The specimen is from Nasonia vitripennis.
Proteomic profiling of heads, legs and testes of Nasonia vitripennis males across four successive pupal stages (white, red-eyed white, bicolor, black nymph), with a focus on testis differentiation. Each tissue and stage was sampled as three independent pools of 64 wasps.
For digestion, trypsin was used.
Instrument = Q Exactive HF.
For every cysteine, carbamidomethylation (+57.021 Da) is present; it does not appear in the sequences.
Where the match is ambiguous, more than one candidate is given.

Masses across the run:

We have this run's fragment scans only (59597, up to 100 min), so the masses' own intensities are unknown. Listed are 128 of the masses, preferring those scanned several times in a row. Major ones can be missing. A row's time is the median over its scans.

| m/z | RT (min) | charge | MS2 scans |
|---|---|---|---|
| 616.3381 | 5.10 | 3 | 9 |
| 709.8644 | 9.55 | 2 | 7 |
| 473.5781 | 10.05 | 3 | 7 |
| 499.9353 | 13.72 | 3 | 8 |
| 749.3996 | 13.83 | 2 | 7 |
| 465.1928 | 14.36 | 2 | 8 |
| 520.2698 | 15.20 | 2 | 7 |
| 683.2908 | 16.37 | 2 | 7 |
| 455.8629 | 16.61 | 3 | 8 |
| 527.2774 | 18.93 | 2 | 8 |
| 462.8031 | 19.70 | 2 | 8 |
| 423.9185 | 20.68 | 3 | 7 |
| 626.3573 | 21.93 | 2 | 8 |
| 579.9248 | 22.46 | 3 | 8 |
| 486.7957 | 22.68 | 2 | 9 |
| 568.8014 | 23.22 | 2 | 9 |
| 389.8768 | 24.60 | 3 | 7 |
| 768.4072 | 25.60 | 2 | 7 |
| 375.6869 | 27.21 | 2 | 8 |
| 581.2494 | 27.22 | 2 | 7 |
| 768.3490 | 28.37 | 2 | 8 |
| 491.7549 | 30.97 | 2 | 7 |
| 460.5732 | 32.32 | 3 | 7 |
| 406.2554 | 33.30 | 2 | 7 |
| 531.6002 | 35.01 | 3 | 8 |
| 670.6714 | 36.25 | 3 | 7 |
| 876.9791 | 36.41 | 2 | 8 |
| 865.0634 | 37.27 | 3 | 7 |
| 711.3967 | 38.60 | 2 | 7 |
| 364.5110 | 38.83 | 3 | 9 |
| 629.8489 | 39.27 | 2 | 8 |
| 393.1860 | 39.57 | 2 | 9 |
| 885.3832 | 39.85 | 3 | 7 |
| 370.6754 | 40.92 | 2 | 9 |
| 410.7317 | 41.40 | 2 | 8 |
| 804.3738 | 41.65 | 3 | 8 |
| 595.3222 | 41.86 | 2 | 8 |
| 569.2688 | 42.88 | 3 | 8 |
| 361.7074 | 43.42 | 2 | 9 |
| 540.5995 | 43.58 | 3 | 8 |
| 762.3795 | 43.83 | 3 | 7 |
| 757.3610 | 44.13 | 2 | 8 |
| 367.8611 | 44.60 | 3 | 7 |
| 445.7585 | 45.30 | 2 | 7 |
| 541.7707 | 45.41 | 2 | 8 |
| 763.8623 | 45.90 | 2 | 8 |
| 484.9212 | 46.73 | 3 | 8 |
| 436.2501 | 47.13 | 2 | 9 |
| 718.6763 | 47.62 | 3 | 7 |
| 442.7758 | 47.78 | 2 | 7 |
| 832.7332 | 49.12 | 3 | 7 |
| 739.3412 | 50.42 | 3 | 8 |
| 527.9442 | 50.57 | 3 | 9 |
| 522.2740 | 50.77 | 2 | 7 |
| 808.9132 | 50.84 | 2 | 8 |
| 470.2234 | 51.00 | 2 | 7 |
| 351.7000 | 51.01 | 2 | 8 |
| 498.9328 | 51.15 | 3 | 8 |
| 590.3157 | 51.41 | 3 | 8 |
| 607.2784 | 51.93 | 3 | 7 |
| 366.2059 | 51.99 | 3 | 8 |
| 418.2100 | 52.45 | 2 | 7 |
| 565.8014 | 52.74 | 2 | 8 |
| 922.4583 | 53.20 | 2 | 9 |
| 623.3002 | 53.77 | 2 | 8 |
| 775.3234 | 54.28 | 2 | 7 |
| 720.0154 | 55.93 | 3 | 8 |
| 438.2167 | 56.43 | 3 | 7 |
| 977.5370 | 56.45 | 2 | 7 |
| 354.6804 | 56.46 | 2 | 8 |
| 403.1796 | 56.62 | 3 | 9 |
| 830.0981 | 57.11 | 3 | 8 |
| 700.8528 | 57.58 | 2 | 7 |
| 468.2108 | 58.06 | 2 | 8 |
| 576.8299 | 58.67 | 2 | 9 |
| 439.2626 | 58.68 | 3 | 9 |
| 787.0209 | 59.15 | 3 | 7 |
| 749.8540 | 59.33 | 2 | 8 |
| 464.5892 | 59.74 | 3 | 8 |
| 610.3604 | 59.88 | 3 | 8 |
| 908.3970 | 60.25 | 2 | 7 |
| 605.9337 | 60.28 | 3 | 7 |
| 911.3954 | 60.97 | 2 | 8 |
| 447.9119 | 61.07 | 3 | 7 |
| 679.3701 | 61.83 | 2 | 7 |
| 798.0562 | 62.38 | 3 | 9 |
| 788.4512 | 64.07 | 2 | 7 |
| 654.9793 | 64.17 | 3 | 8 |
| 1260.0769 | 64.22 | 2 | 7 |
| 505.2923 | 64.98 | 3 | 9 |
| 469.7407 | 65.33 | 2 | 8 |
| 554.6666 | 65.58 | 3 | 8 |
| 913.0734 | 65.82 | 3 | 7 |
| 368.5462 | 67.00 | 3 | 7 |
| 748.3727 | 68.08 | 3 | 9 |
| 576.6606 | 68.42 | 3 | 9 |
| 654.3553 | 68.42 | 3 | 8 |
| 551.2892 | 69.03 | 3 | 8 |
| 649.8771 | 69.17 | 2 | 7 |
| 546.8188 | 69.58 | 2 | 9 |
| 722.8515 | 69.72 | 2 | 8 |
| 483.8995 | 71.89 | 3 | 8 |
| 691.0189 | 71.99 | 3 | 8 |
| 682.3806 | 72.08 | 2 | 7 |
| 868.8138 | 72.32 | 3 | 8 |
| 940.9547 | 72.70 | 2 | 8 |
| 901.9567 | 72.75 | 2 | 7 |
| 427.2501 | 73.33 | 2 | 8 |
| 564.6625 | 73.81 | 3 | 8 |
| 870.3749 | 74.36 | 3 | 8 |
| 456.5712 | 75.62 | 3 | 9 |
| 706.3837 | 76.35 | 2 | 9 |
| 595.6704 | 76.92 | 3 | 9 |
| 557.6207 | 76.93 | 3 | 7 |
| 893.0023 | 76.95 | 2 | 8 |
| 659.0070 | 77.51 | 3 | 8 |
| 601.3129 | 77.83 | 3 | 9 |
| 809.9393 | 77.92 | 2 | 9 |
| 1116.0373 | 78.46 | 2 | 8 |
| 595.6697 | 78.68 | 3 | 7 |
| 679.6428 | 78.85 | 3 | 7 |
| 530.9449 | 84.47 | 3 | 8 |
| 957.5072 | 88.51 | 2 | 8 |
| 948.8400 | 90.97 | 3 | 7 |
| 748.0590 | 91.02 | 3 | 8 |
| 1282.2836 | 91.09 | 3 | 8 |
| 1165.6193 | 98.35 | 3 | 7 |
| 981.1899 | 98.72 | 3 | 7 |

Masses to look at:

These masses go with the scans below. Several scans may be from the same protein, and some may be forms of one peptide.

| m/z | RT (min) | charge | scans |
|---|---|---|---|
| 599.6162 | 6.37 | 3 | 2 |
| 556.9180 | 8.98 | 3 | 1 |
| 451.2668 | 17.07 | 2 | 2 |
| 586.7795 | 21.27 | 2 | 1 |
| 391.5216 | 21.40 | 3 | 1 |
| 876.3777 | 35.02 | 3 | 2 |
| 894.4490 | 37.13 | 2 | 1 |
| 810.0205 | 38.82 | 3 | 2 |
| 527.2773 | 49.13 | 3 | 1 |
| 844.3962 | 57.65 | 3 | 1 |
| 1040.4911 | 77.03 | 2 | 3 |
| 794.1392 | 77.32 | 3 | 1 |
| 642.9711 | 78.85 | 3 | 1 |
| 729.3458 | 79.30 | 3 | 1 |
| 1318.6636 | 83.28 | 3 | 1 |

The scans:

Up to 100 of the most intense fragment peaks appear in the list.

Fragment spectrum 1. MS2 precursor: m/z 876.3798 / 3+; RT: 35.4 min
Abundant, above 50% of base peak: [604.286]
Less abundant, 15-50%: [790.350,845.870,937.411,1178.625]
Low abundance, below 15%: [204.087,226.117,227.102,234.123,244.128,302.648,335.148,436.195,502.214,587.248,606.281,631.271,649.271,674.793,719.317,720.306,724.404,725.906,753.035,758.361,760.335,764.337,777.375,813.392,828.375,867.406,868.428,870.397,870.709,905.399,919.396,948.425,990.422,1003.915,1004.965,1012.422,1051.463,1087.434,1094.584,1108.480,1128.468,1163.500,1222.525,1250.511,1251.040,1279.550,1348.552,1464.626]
Interpreted peaks: 335.148 = y2, 436.195 = y3, 604.286 = y5, 302.648 = y5^2+, 719.317 = y6, 790.350 = y7, 1051.463 = y9, 1108.480 = y10, 1222.525 = y11, 1279.550 = y12, 1464.626 = y14, 244.128 = b2, 502.214 = b4, 777.375 = b6, 937.411 = b7, 1163.500 = b9, 674.793 = b11^2+, 760.335 = b13^2+, 845.870 = b15^2+, 919.396 = b16^2+, 1012.422 = b18^2+, 226.117 = b2-H2O, 227.102 = b2-NH3, 631.271 = b5-H2O, 1003.915 = b18-NH3^2+, 870.709 = precursor-NH3^3+
Possible peptides:
#1 KDEEFKCPEGQGNGNFADPATCR [99%]

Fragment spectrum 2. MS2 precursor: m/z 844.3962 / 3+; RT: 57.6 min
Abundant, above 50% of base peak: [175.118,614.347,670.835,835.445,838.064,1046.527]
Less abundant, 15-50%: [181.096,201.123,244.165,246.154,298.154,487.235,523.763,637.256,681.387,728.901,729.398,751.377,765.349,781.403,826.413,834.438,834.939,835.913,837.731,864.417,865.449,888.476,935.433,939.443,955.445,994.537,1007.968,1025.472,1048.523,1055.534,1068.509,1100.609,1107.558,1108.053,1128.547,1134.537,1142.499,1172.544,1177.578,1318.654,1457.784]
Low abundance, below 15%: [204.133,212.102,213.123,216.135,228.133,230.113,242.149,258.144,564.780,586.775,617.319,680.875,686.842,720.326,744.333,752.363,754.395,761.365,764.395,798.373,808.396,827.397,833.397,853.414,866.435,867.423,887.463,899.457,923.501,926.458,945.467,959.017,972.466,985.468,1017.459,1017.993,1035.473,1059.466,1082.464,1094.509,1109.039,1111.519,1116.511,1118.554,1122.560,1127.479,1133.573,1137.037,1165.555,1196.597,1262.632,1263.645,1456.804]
Interpreted peaks: 175.118 = y1, 246.154 = y2, 764.395 = y6, 865.449 = y7, 1025.472 = y8, 1172.544 = y9, 586.775 = y9^2+, 808.396 = y13^2+, 939.443 = y15^2+, 1007.968 = y16^2+, 1142.499 = b10, 744.333 = b13-NH3^2+, 837.731 = precursor-H2O^3+, 838.064 = precursor-H2O^3+ isotope
Possible peptides:
#1 CPSGLHFDDISKFCTFKNEAR via the M+2 peak [99%]

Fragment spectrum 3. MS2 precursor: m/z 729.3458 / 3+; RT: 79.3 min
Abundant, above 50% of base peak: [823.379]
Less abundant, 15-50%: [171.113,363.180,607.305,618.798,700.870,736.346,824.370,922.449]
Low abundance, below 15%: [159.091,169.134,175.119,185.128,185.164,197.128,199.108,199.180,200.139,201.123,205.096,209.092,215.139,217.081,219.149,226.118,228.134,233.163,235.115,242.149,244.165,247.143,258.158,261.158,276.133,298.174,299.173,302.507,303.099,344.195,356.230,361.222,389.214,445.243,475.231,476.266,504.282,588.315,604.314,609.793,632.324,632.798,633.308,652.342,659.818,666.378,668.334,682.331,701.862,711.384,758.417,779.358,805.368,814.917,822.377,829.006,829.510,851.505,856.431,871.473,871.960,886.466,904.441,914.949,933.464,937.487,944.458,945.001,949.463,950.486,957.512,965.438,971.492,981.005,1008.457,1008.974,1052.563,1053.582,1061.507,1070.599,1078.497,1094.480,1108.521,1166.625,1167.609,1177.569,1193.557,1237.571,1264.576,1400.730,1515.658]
Interpreted peaks: 175.119 = y1, 363.180 = y3, 476.266 = y4, 607.305 = y5, 736.346 = y6, 823.379 = y7, 922.449 = y8, 1108.521 = y9, 1237.571 = y10, 1515.658 = y12, 822.377 = y13^2+, 1008.457 = y16^2+, 171.113 = b2, 949.463 = b8, 475.231 = b8^2+, 1078.497 = b9, 1264.576 = b10, 632.798 = b10^2+, 682.331 = b11^2+, 805.368 = y7-H2O, 904.441 = y8-H2O, 159.091 = W immonium
Possible peptides:
#1 GLEDKKYDEWVSEMIGMR [99%]

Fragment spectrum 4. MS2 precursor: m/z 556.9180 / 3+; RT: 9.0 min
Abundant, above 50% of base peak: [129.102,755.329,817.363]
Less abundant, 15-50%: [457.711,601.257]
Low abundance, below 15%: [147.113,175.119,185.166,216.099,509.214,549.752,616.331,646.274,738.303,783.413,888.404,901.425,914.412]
Interpreted peaks: 147.113 = y1, 817.363 = y7, 914.412 = y8, 457.711 = y8^2+, 601.257 = b5, 755.329 = b7, 129.102 = y1-H2O, 738.303 = b7-NH3, 509.214 = int PGPPC
Possible peptides:
#1 KNENDPGPPCNNANK [90%]

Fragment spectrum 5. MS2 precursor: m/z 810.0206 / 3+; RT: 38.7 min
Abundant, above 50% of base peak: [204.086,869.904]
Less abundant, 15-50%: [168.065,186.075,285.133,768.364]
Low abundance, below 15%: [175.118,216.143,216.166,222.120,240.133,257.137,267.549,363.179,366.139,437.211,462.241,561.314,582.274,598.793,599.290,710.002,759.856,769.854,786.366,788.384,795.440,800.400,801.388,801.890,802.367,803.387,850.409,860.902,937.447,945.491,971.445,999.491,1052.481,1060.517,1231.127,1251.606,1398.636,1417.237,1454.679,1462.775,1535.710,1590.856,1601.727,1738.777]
Interpreted peaks: 175.118 = y1, 363.179 = y3, 462.241 = y4, 561.314 = y5, 850.409 = y8, 285.133 = b2, 599.290 = b5, 257.137 = a2, 168.065 = HexNAc-2H2O, 186.075 = HexNAc-H2O, 204.086 = HexNAc, 366.139 = HexHexNAc, 768.364 = Y0^2+, 869.904 = Y1^2+, 971.445 = Y2^2+, 1535.710 = Y0
Possible peptides:
#1 HFSN[Glycan:HexNAc2Hex3]ISSSDVVGMR [90%]

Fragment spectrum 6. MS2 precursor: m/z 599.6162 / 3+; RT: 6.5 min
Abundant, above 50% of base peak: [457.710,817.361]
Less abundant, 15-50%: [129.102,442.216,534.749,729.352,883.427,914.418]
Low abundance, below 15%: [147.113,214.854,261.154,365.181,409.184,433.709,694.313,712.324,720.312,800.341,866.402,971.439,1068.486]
Against scan 4, the neutral mass is about 128.09 Da heavier. The peaks in common include scan 4's y1, y7, y8 and y8^2+. Moved by the same mass: scan 4's b5 to 729.352 (b6 here), b7 to 883.427 (b8 here).
Interpreted peaks: 147.113 = y1, 261.154 = y2, 720.312 = y6, 817.361 = y7, 409.184 = y7^2+, 914.418 = y8, 457.710 = y8^2+, 971.439 = y9, 1068.486 = y10, 534.749 = y10^2+, 129.102 = b2^2+, 729.352 = b6, 365.181 = b6^2+, 883.427 = b8, 442.216 = b8^2+, 800.341 = y7-NH3, 712.324 = b6-NH3, 866.402 = b8-NH3
Possible peptides:
#1 KKNENDPGPPCNNANK [99%]

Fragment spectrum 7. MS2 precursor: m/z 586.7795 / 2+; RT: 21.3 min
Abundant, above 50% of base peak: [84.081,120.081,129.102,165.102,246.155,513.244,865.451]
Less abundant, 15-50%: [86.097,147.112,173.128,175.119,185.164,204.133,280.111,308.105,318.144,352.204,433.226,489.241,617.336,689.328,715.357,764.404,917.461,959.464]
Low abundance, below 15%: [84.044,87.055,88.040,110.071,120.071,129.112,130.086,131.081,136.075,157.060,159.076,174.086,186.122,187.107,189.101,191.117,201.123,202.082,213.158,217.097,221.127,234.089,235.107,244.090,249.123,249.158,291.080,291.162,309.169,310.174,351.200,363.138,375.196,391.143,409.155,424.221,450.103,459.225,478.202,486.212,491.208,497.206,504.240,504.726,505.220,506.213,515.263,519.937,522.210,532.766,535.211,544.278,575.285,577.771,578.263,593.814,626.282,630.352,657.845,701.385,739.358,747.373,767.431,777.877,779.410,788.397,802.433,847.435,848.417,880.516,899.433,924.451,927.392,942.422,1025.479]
Interpreted peaks: 175.119 = y1, 246.155 = y2, 375.196 = y3, 489.241 = y4, 617.336 = y5, 309.169 = y5^2+, 764.404 = y6, 865.451 = y7, 433.226 = y7^2+, 1025.479 = y8, 513.244 = y8^2+, 308.105 = b2, 409.155 = b3, 927.392 = b7, 747.373 = y6-NH3, 847.435 = y7-H2O, 848.417 = y7-NH3, 424.221 = y7-H2O^2+, 504.240 = y8-H2O^2+, 504.726 = y8-NH3^2+, 391.143 = b3-H2O, 491.208 = b8-NH3^2+, 280.111 = a2, 577.771 = precursor-H2O^2+, 578.263 = precursor-NH3^2+, 221.127 = int TF-CO, 244.090 = int NE, 249.123 = int TF, 84.044 = E-H2O immonium, 84.081 = K-NH3 immonium, 87.055 = N immonium, 120.081 = F immonium, 129.112 = R immonium
Possible peptides:
#1 FCTFKNEAR [99%]
Another precursor seems to contribute: VLGNVNANNTR [z=2] - 213.158 = b2, 575.285 = y5, 689.328 = y6, 788.397 = y7, 959.464 = y9

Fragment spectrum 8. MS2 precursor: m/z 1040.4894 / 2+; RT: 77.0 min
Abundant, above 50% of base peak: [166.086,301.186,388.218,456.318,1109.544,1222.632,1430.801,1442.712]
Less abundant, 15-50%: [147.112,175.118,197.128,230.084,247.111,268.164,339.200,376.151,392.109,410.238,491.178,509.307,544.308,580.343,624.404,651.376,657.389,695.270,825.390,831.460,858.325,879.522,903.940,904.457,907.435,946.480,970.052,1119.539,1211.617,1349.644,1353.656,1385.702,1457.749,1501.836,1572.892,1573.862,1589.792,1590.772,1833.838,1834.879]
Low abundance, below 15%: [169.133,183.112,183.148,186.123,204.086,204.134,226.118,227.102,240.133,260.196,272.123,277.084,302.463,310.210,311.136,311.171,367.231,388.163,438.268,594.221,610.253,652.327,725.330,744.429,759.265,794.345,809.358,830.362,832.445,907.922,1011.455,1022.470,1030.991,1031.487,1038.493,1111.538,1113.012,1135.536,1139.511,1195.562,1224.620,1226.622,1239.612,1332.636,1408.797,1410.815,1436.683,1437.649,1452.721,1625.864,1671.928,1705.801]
Interpreted peaks: 147.112 = y1, 204.134 = y2, 301.186 = y3, 388.218 = y4, 544.308 = y6, 657.389 = y7, 744.429 = y8, 831.460 = y9, 946.480 = y10, 1109.544 = y11, 1222.632 = y12, 1385.702 = y13, 1442.712 = y14, 1589.792 = y15, 1833.838 = y17, 247.111 = b2, 376.151 = b3, 491.178 = b4, 695.270 = b6, 858.325 = b7, 186.123 = y2-H2O, 183.112 = b2-CH4SO, 1031.487 = precursor-H2O^2+, 392.109 = int M[Oxidation]ED
Possible peptides:
#1 VM[Oxidation]EDFGYIYDSSIGVSPGK [90%]

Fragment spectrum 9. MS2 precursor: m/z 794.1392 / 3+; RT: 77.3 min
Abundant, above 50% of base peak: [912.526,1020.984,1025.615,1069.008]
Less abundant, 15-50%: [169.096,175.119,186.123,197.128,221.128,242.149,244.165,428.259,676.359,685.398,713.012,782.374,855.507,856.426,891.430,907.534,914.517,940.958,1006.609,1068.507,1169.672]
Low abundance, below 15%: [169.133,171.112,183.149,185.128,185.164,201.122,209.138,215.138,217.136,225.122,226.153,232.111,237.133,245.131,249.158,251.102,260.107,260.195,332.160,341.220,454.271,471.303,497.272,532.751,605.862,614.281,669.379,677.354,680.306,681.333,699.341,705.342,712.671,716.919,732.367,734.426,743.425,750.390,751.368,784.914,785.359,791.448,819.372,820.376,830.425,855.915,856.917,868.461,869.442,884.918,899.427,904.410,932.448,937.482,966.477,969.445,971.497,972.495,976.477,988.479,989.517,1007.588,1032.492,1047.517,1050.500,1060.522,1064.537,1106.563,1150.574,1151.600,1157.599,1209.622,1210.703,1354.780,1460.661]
Interpreted peaks: nothing assigned
Possible peptides: no peptide assigned

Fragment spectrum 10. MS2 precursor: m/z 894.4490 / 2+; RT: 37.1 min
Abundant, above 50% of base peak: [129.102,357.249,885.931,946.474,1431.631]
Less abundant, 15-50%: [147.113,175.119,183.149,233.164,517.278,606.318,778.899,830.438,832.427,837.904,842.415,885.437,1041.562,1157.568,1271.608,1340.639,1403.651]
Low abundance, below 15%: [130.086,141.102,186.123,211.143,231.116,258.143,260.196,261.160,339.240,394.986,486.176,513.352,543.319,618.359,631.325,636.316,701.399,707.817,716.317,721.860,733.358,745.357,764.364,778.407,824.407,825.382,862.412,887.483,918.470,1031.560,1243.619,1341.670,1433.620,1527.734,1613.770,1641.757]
Interpreted peaks: 147.113 = y1, 260.196 = y2, 357.249 = y3, 517.278 = y4, 631.325 = y5, 745.357 = y6, 842.415 = y7, 606.318 = y10^2+, 1527.734 = y13, 764.364 = y13^2+, 837.904 = y14^2+, 261.160 = b2, 733.358 = b6, 832.427 = b7, 946.474 = b8, 1157.568 = b10, 1271.608 = b11, 636.316 = b11^2+, 1431.631 = b12, 716.317 = b12^2+, 1641.757 = b14, 129.102 = y1-H2O, 130.086 = y1-NH3, 339.240 = y3-H2O, 825.382 = y7-NH3, 707.817 = b12-NH3^2+, 233.164 = a2, 1243.619 = a11, 1403.651 = a12, 885.437 = precursor-H2O^2+, 885.931 = precursor-NH3^2+, 183.149 = int PL-CO, 211.143 = int PL, 486.176 = int PNNC
Possible peptides:
#1 IFNSDRVNPNNCPLK [99%]

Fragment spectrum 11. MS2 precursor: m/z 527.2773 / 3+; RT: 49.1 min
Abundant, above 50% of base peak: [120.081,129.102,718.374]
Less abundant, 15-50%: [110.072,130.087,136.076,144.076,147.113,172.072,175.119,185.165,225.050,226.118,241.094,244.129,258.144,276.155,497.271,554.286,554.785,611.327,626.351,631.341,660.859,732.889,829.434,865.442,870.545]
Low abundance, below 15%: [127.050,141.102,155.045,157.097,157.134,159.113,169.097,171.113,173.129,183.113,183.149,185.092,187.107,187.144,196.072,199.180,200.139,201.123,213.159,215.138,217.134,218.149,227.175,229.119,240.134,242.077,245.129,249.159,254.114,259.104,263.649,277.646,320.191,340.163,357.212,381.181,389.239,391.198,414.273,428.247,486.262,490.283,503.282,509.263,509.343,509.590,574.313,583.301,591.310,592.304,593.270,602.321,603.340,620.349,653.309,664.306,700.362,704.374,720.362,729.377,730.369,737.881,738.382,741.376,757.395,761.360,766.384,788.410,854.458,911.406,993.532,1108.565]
Interpreted peaks: nothing assigned
Possible peptides: not identified
Several fragments fit a peptide of similar m/z: NGSVLDKFSGANIEK [z=3] - 147.113 = y1, 172.072 = b2, 259.104 = b3, 276.155 = y2, 389.239 = y3, 503.282 = y4, 631.341 = y6, 718.374 = y7, 865.442 = y8, 993.532 = y9, 1108.565 = y10

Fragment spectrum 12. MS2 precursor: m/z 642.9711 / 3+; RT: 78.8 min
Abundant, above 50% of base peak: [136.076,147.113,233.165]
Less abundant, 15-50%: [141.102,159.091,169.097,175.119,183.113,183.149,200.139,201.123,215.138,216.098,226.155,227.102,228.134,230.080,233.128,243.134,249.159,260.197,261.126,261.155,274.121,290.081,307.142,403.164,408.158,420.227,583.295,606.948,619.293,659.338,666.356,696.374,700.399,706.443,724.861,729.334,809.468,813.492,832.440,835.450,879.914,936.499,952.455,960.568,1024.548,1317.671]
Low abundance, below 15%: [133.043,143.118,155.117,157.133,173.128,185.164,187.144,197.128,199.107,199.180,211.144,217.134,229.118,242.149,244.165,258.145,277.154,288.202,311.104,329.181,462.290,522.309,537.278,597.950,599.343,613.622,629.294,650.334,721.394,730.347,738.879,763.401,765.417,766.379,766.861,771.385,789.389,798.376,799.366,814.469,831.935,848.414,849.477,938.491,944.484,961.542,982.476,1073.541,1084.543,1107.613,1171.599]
Interpreted peaks: 147.113 = y1, 260.197 = y2, 721.394 = y5, 835.450 = y6, 936.499 = y7, 1073.541 = y8, 537.278 = y8^2+, 1317.671 = y10, 659.338 = y10^2+, 724.861 = y11^2+, 798.376 = y12^2+, 879.914 = y13^2+, 619.293 = y14^3+, 169.097 = b2, 650.334 = y10-H2O^2+, 766.379 = y12-CH4SO^2+, 141.102 = a2, 408.158 = int PYM[Oxidation], 136.076 = Y immonium, 159.091 = W immonium
Possible peptides:
#1 APYM[Oxidation]MPFHTNWFQIK [90%]
#2 APYMM[Oxidation]PFHTNWFQIK [10%]
Localization is not certain.

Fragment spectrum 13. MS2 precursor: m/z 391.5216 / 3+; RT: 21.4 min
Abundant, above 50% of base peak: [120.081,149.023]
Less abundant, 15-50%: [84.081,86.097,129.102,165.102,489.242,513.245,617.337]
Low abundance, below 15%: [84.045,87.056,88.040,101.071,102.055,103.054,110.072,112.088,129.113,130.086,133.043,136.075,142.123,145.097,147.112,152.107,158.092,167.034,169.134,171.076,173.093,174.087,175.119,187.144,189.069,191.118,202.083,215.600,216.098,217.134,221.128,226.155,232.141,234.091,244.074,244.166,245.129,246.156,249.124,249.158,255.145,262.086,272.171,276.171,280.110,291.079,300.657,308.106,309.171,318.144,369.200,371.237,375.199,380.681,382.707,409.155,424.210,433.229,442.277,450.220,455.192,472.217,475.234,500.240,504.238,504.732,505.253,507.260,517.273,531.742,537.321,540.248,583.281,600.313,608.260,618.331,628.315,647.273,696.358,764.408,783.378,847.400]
Same neutral mass as scan 7, in a different charge state and at about the same time. The peaks in common include scan 7's y2, y3, y4, y5, y5^2+, y6, y7^2+ and y8^2+.
Interpreted peaks: 175.119 = y1, 246.156 = y2, 375.199 = y3, 489.242 = y4, 245.129 = y4^2+, 617.337 = y5, 309.171 = y5^2+, 764.408 = y6, 382.707 = y6^2+, 433.229 = y7^2+, 513.245 = y8^2+, 308.106 = b2, 409.155 = b3, 158.092 = y1-NH3, 472.217 = y4-NH3, 600.313 = y5-NH3, 300.657 = y5-NH3^2+, 504.238 = y8-H2O^2+, 504.732 = y8-NH3^2+, 280.110 = a2, 221.128 = int TF-CO, 234.091 = int CT-CO, 244.074 = int CT-H2O, 249.124 = int TF, 262.086 = int CT, 276.171 = int FK, 84.045 = E-H2O immonium, 84.081 = K-NH3 immonium, 87.056 = N immonium, 102.055 = E immonium, 112.088 = R-NH3 immonium, 120.081 = F immonium, 129.113 = R immonium, 133.043 = C(cam) immonium
Possible peptides:
#1 FCTFKNEAR [99%]

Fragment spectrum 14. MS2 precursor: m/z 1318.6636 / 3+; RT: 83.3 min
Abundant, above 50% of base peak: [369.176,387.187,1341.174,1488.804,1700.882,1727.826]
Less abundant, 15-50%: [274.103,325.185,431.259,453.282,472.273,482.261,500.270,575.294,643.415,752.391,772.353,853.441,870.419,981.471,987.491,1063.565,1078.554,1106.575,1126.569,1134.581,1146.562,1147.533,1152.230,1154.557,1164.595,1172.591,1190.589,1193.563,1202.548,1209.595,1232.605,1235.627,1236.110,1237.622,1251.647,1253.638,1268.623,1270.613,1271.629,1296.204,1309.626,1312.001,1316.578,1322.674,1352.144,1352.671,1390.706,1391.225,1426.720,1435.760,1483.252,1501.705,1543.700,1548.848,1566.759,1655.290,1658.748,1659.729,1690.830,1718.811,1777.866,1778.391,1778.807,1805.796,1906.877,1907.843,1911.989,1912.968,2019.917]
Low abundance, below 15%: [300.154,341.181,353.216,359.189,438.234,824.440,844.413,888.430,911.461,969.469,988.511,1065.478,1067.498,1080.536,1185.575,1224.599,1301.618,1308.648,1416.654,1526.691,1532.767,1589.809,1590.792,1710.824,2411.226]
Interpreted peaks: 438.234 = y3, 575.294 = y4, 1065.478 = y8, 1202.548 = y9, 1316.578 = y10, 1543.700 = y13, 772.353 = y13^2+, 1658.748 = y14, 1805.796 = y15, 1906.877 = y16, 2019.917 = y17, 1301.618 = y22^2+, 1352.144 = y23^2+, 1501.705 = y26^2+, 1727.826 = y31^2+, 274.103 = b3, 387.187 = b4, 500.270 = b5, 824.440 = b9, 1251.647 = b13, 911.461 = b18^2+, 2411.226 = b23, 1526.691 = y13-NH3, 1718.811 = y31-H2O^2+, 369.176 = b4-H2O, 482.261 = b5-H2O, 1690.830 = b17-H2O, 359.189 = a4, 472.273 = a5, 325.185 = int IPGG, 453.282 = int PGGLK
Possible peptides:
#1 DGTIIPGGLKPSDTPQMILLTFDGAVNHNNFDHYQK [90%]

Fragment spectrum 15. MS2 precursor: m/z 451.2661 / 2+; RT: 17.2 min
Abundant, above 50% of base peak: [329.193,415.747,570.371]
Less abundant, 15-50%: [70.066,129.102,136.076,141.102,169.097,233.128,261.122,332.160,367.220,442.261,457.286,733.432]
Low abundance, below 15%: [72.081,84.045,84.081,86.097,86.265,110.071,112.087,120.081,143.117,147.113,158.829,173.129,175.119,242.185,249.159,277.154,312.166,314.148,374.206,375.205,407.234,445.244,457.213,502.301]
Interpreted peaks: 175.119 = y1, 329.193 = y3, 457.286 = y4, 570.371 = y5, 733.432 = y6, 367.220 = y6^2+, 415.747 = y7^2+, 169.097 = b2, 332.160 = b3, 445.244 = b4, 312.166 = y3-NH3, 407.234 = y7-NH3^2+, 314.148 = b3-H2O, 141.102 = a2, 442.261 = precursor-H2O^2+, 233.128 = int PY-CO, 242.185 = int LK, 249.159 = int YL-CO, 261.122 = int PY, 277.154 = int YL, 374.206 = int PYL, 502.301 = int PYLK, 70.066 = P immonium, 84.081 = K-NH3 immonium, 86.097 = L/I immonium, 112.087 = R-NH3 immonium, 136.076 = Y immonium
Possible peptides:
#1 APYLKPGR [99%]

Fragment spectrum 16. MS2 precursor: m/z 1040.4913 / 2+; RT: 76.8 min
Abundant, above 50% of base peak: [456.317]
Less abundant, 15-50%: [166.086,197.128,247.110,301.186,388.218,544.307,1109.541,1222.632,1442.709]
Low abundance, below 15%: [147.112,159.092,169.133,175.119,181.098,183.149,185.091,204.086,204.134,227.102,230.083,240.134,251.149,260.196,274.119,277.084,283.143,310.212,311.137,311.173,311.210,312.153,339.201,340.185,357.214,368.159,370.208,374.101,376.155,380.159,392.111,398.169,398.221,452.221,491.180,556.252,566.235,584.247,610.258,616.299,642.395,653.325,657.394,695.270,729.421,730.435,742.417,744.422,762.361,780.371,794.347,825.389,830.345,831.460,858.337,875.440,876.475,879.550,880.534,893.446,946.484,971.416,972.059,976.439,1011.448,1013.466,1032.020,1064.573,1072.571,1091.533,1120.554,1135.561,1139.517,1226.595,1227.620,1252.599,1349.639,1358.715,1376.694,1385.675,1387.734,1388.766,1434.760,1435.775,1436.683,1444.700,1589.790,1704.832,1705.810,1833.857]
The same precursor as scan 8 and at about the same time. Shared peaks include that scan's y9, y10, y11, y12, y13, y14, y15 and y17.
Interpreted peaks: 147.112 = y1, 204.134 = y2, 301.186 = y3, 388.218 = y4, 544.307 = y6, 657.394 = y7, 744.422 = y8, 831.460 = y9, 946.484 = y10, 1109.541 = y11, 1222.632 = y12, 1385.675 = y13, 1442.709 = y14, 1589.790 = y15, 1704.832 = y16, 1833.857 = y17, 247.110 = b2, 376.155 = b3, 491.180 = b4, 695.270 = b6, 858.337 = b7, 971.416 = b8, 370.208 = y4-H2O, 1091.533 = y11-H2O, 312.153 = b3-CH4SO, 357.214 = int SIGV, 368.159 = int FGY, 374.101 = int M[Oxidation]ED-H2O, 392.111 = int M[Oxidation]ED
Possible peptides:
#1 VM[Oxidation]EDFGYIYDSSIGVSPGK [90%]

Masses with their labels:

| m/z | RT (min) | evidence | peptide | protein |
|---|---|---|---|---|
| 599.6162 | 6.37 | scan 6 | KKNENDPGPPCNNANK | Chitin-binding type-2 domain-containing protein (A0A7M7G9E5) |
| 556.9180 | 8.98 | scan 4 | KNENDPGPPCNNANK | Chitin-binding type-2 domain-containing protein (A0A7M7G9E5) |
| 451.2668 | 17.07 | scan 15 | APYLKPGR | Chitin-binding type-2 domain-containing protein (A0A7M7G9E5) |
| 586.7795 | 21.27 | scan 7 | FCTFKNEAR | Chitin-binding type-2 domain-containing protein (A0A7M7G9E5) |
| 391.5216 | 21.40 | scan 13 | FCTFKNEAR | Chitin-binding type-2 domain-containing protein (A0A7M7G9E5) |
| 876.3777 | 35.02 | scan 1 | KDEEFKCPEGQGNGNFADPATCR | Chitin-binding type-2 domain-containing protein (A0A7M7G9E5) |
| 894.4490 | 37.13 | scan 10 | IFNSDRVNPNNCPLK | Chitin-binding type-2 domain-containing protein (A0A7M7G9E5) |
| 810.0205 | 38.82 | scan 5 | HFSN[Glycan:HexNAc2Hex3]ISSSDVVGMR | Chitin-binding type-2 domain-containing protein (A0A7M7G9E5) |
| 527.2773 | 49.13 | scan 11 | no label | - |
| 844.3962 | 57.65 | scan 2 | CPSGLHFDDISKFCTFKNEAR via the M+2 peak | Chitin-binding type-2 domain-containing protein (A0A7M7G9E5) |
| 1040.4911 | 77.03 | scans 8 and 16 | VM[Oxidation]EDFGYIYDSSIGVSPGK | Chitin-binding type-2 domain-containing protein (A0A7M7G9E5) |
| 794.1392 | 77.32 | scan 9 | no label | - |
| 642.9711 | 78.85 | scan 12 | APYM[Oxidation]MPFHTNWFQIK (site uncertain) | Chitin-binding type-2 domain-containing protein (A0A7M7G9E5) |
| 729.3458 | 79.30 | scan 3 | GLEDKKYDEWVSEMIGMR | Chitin-binding type-2 domain-containing protein (A0A7M7G9E5) |
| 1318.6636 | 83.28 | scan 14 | DGTIIPGGLKPSDTPQMILLTFDGAVNHNNFDHYQK | Chitin-binding type-2 domain-containing protein (A0A7M7G9E5) |

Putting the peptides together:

- Scans 1, 2, 3, 4, 5, 6, 7, 8, 10, 12, 13, 14, 15 and 16: 12 peptides of Chitin-binding type-2 domain-containing protein (100123586, A0A7M7G9E5). These scans cover residues 35-57, 72-92, 129-179, 214-231, 236-257, 263-281, 361-375 and 425-440 of its 489 residues.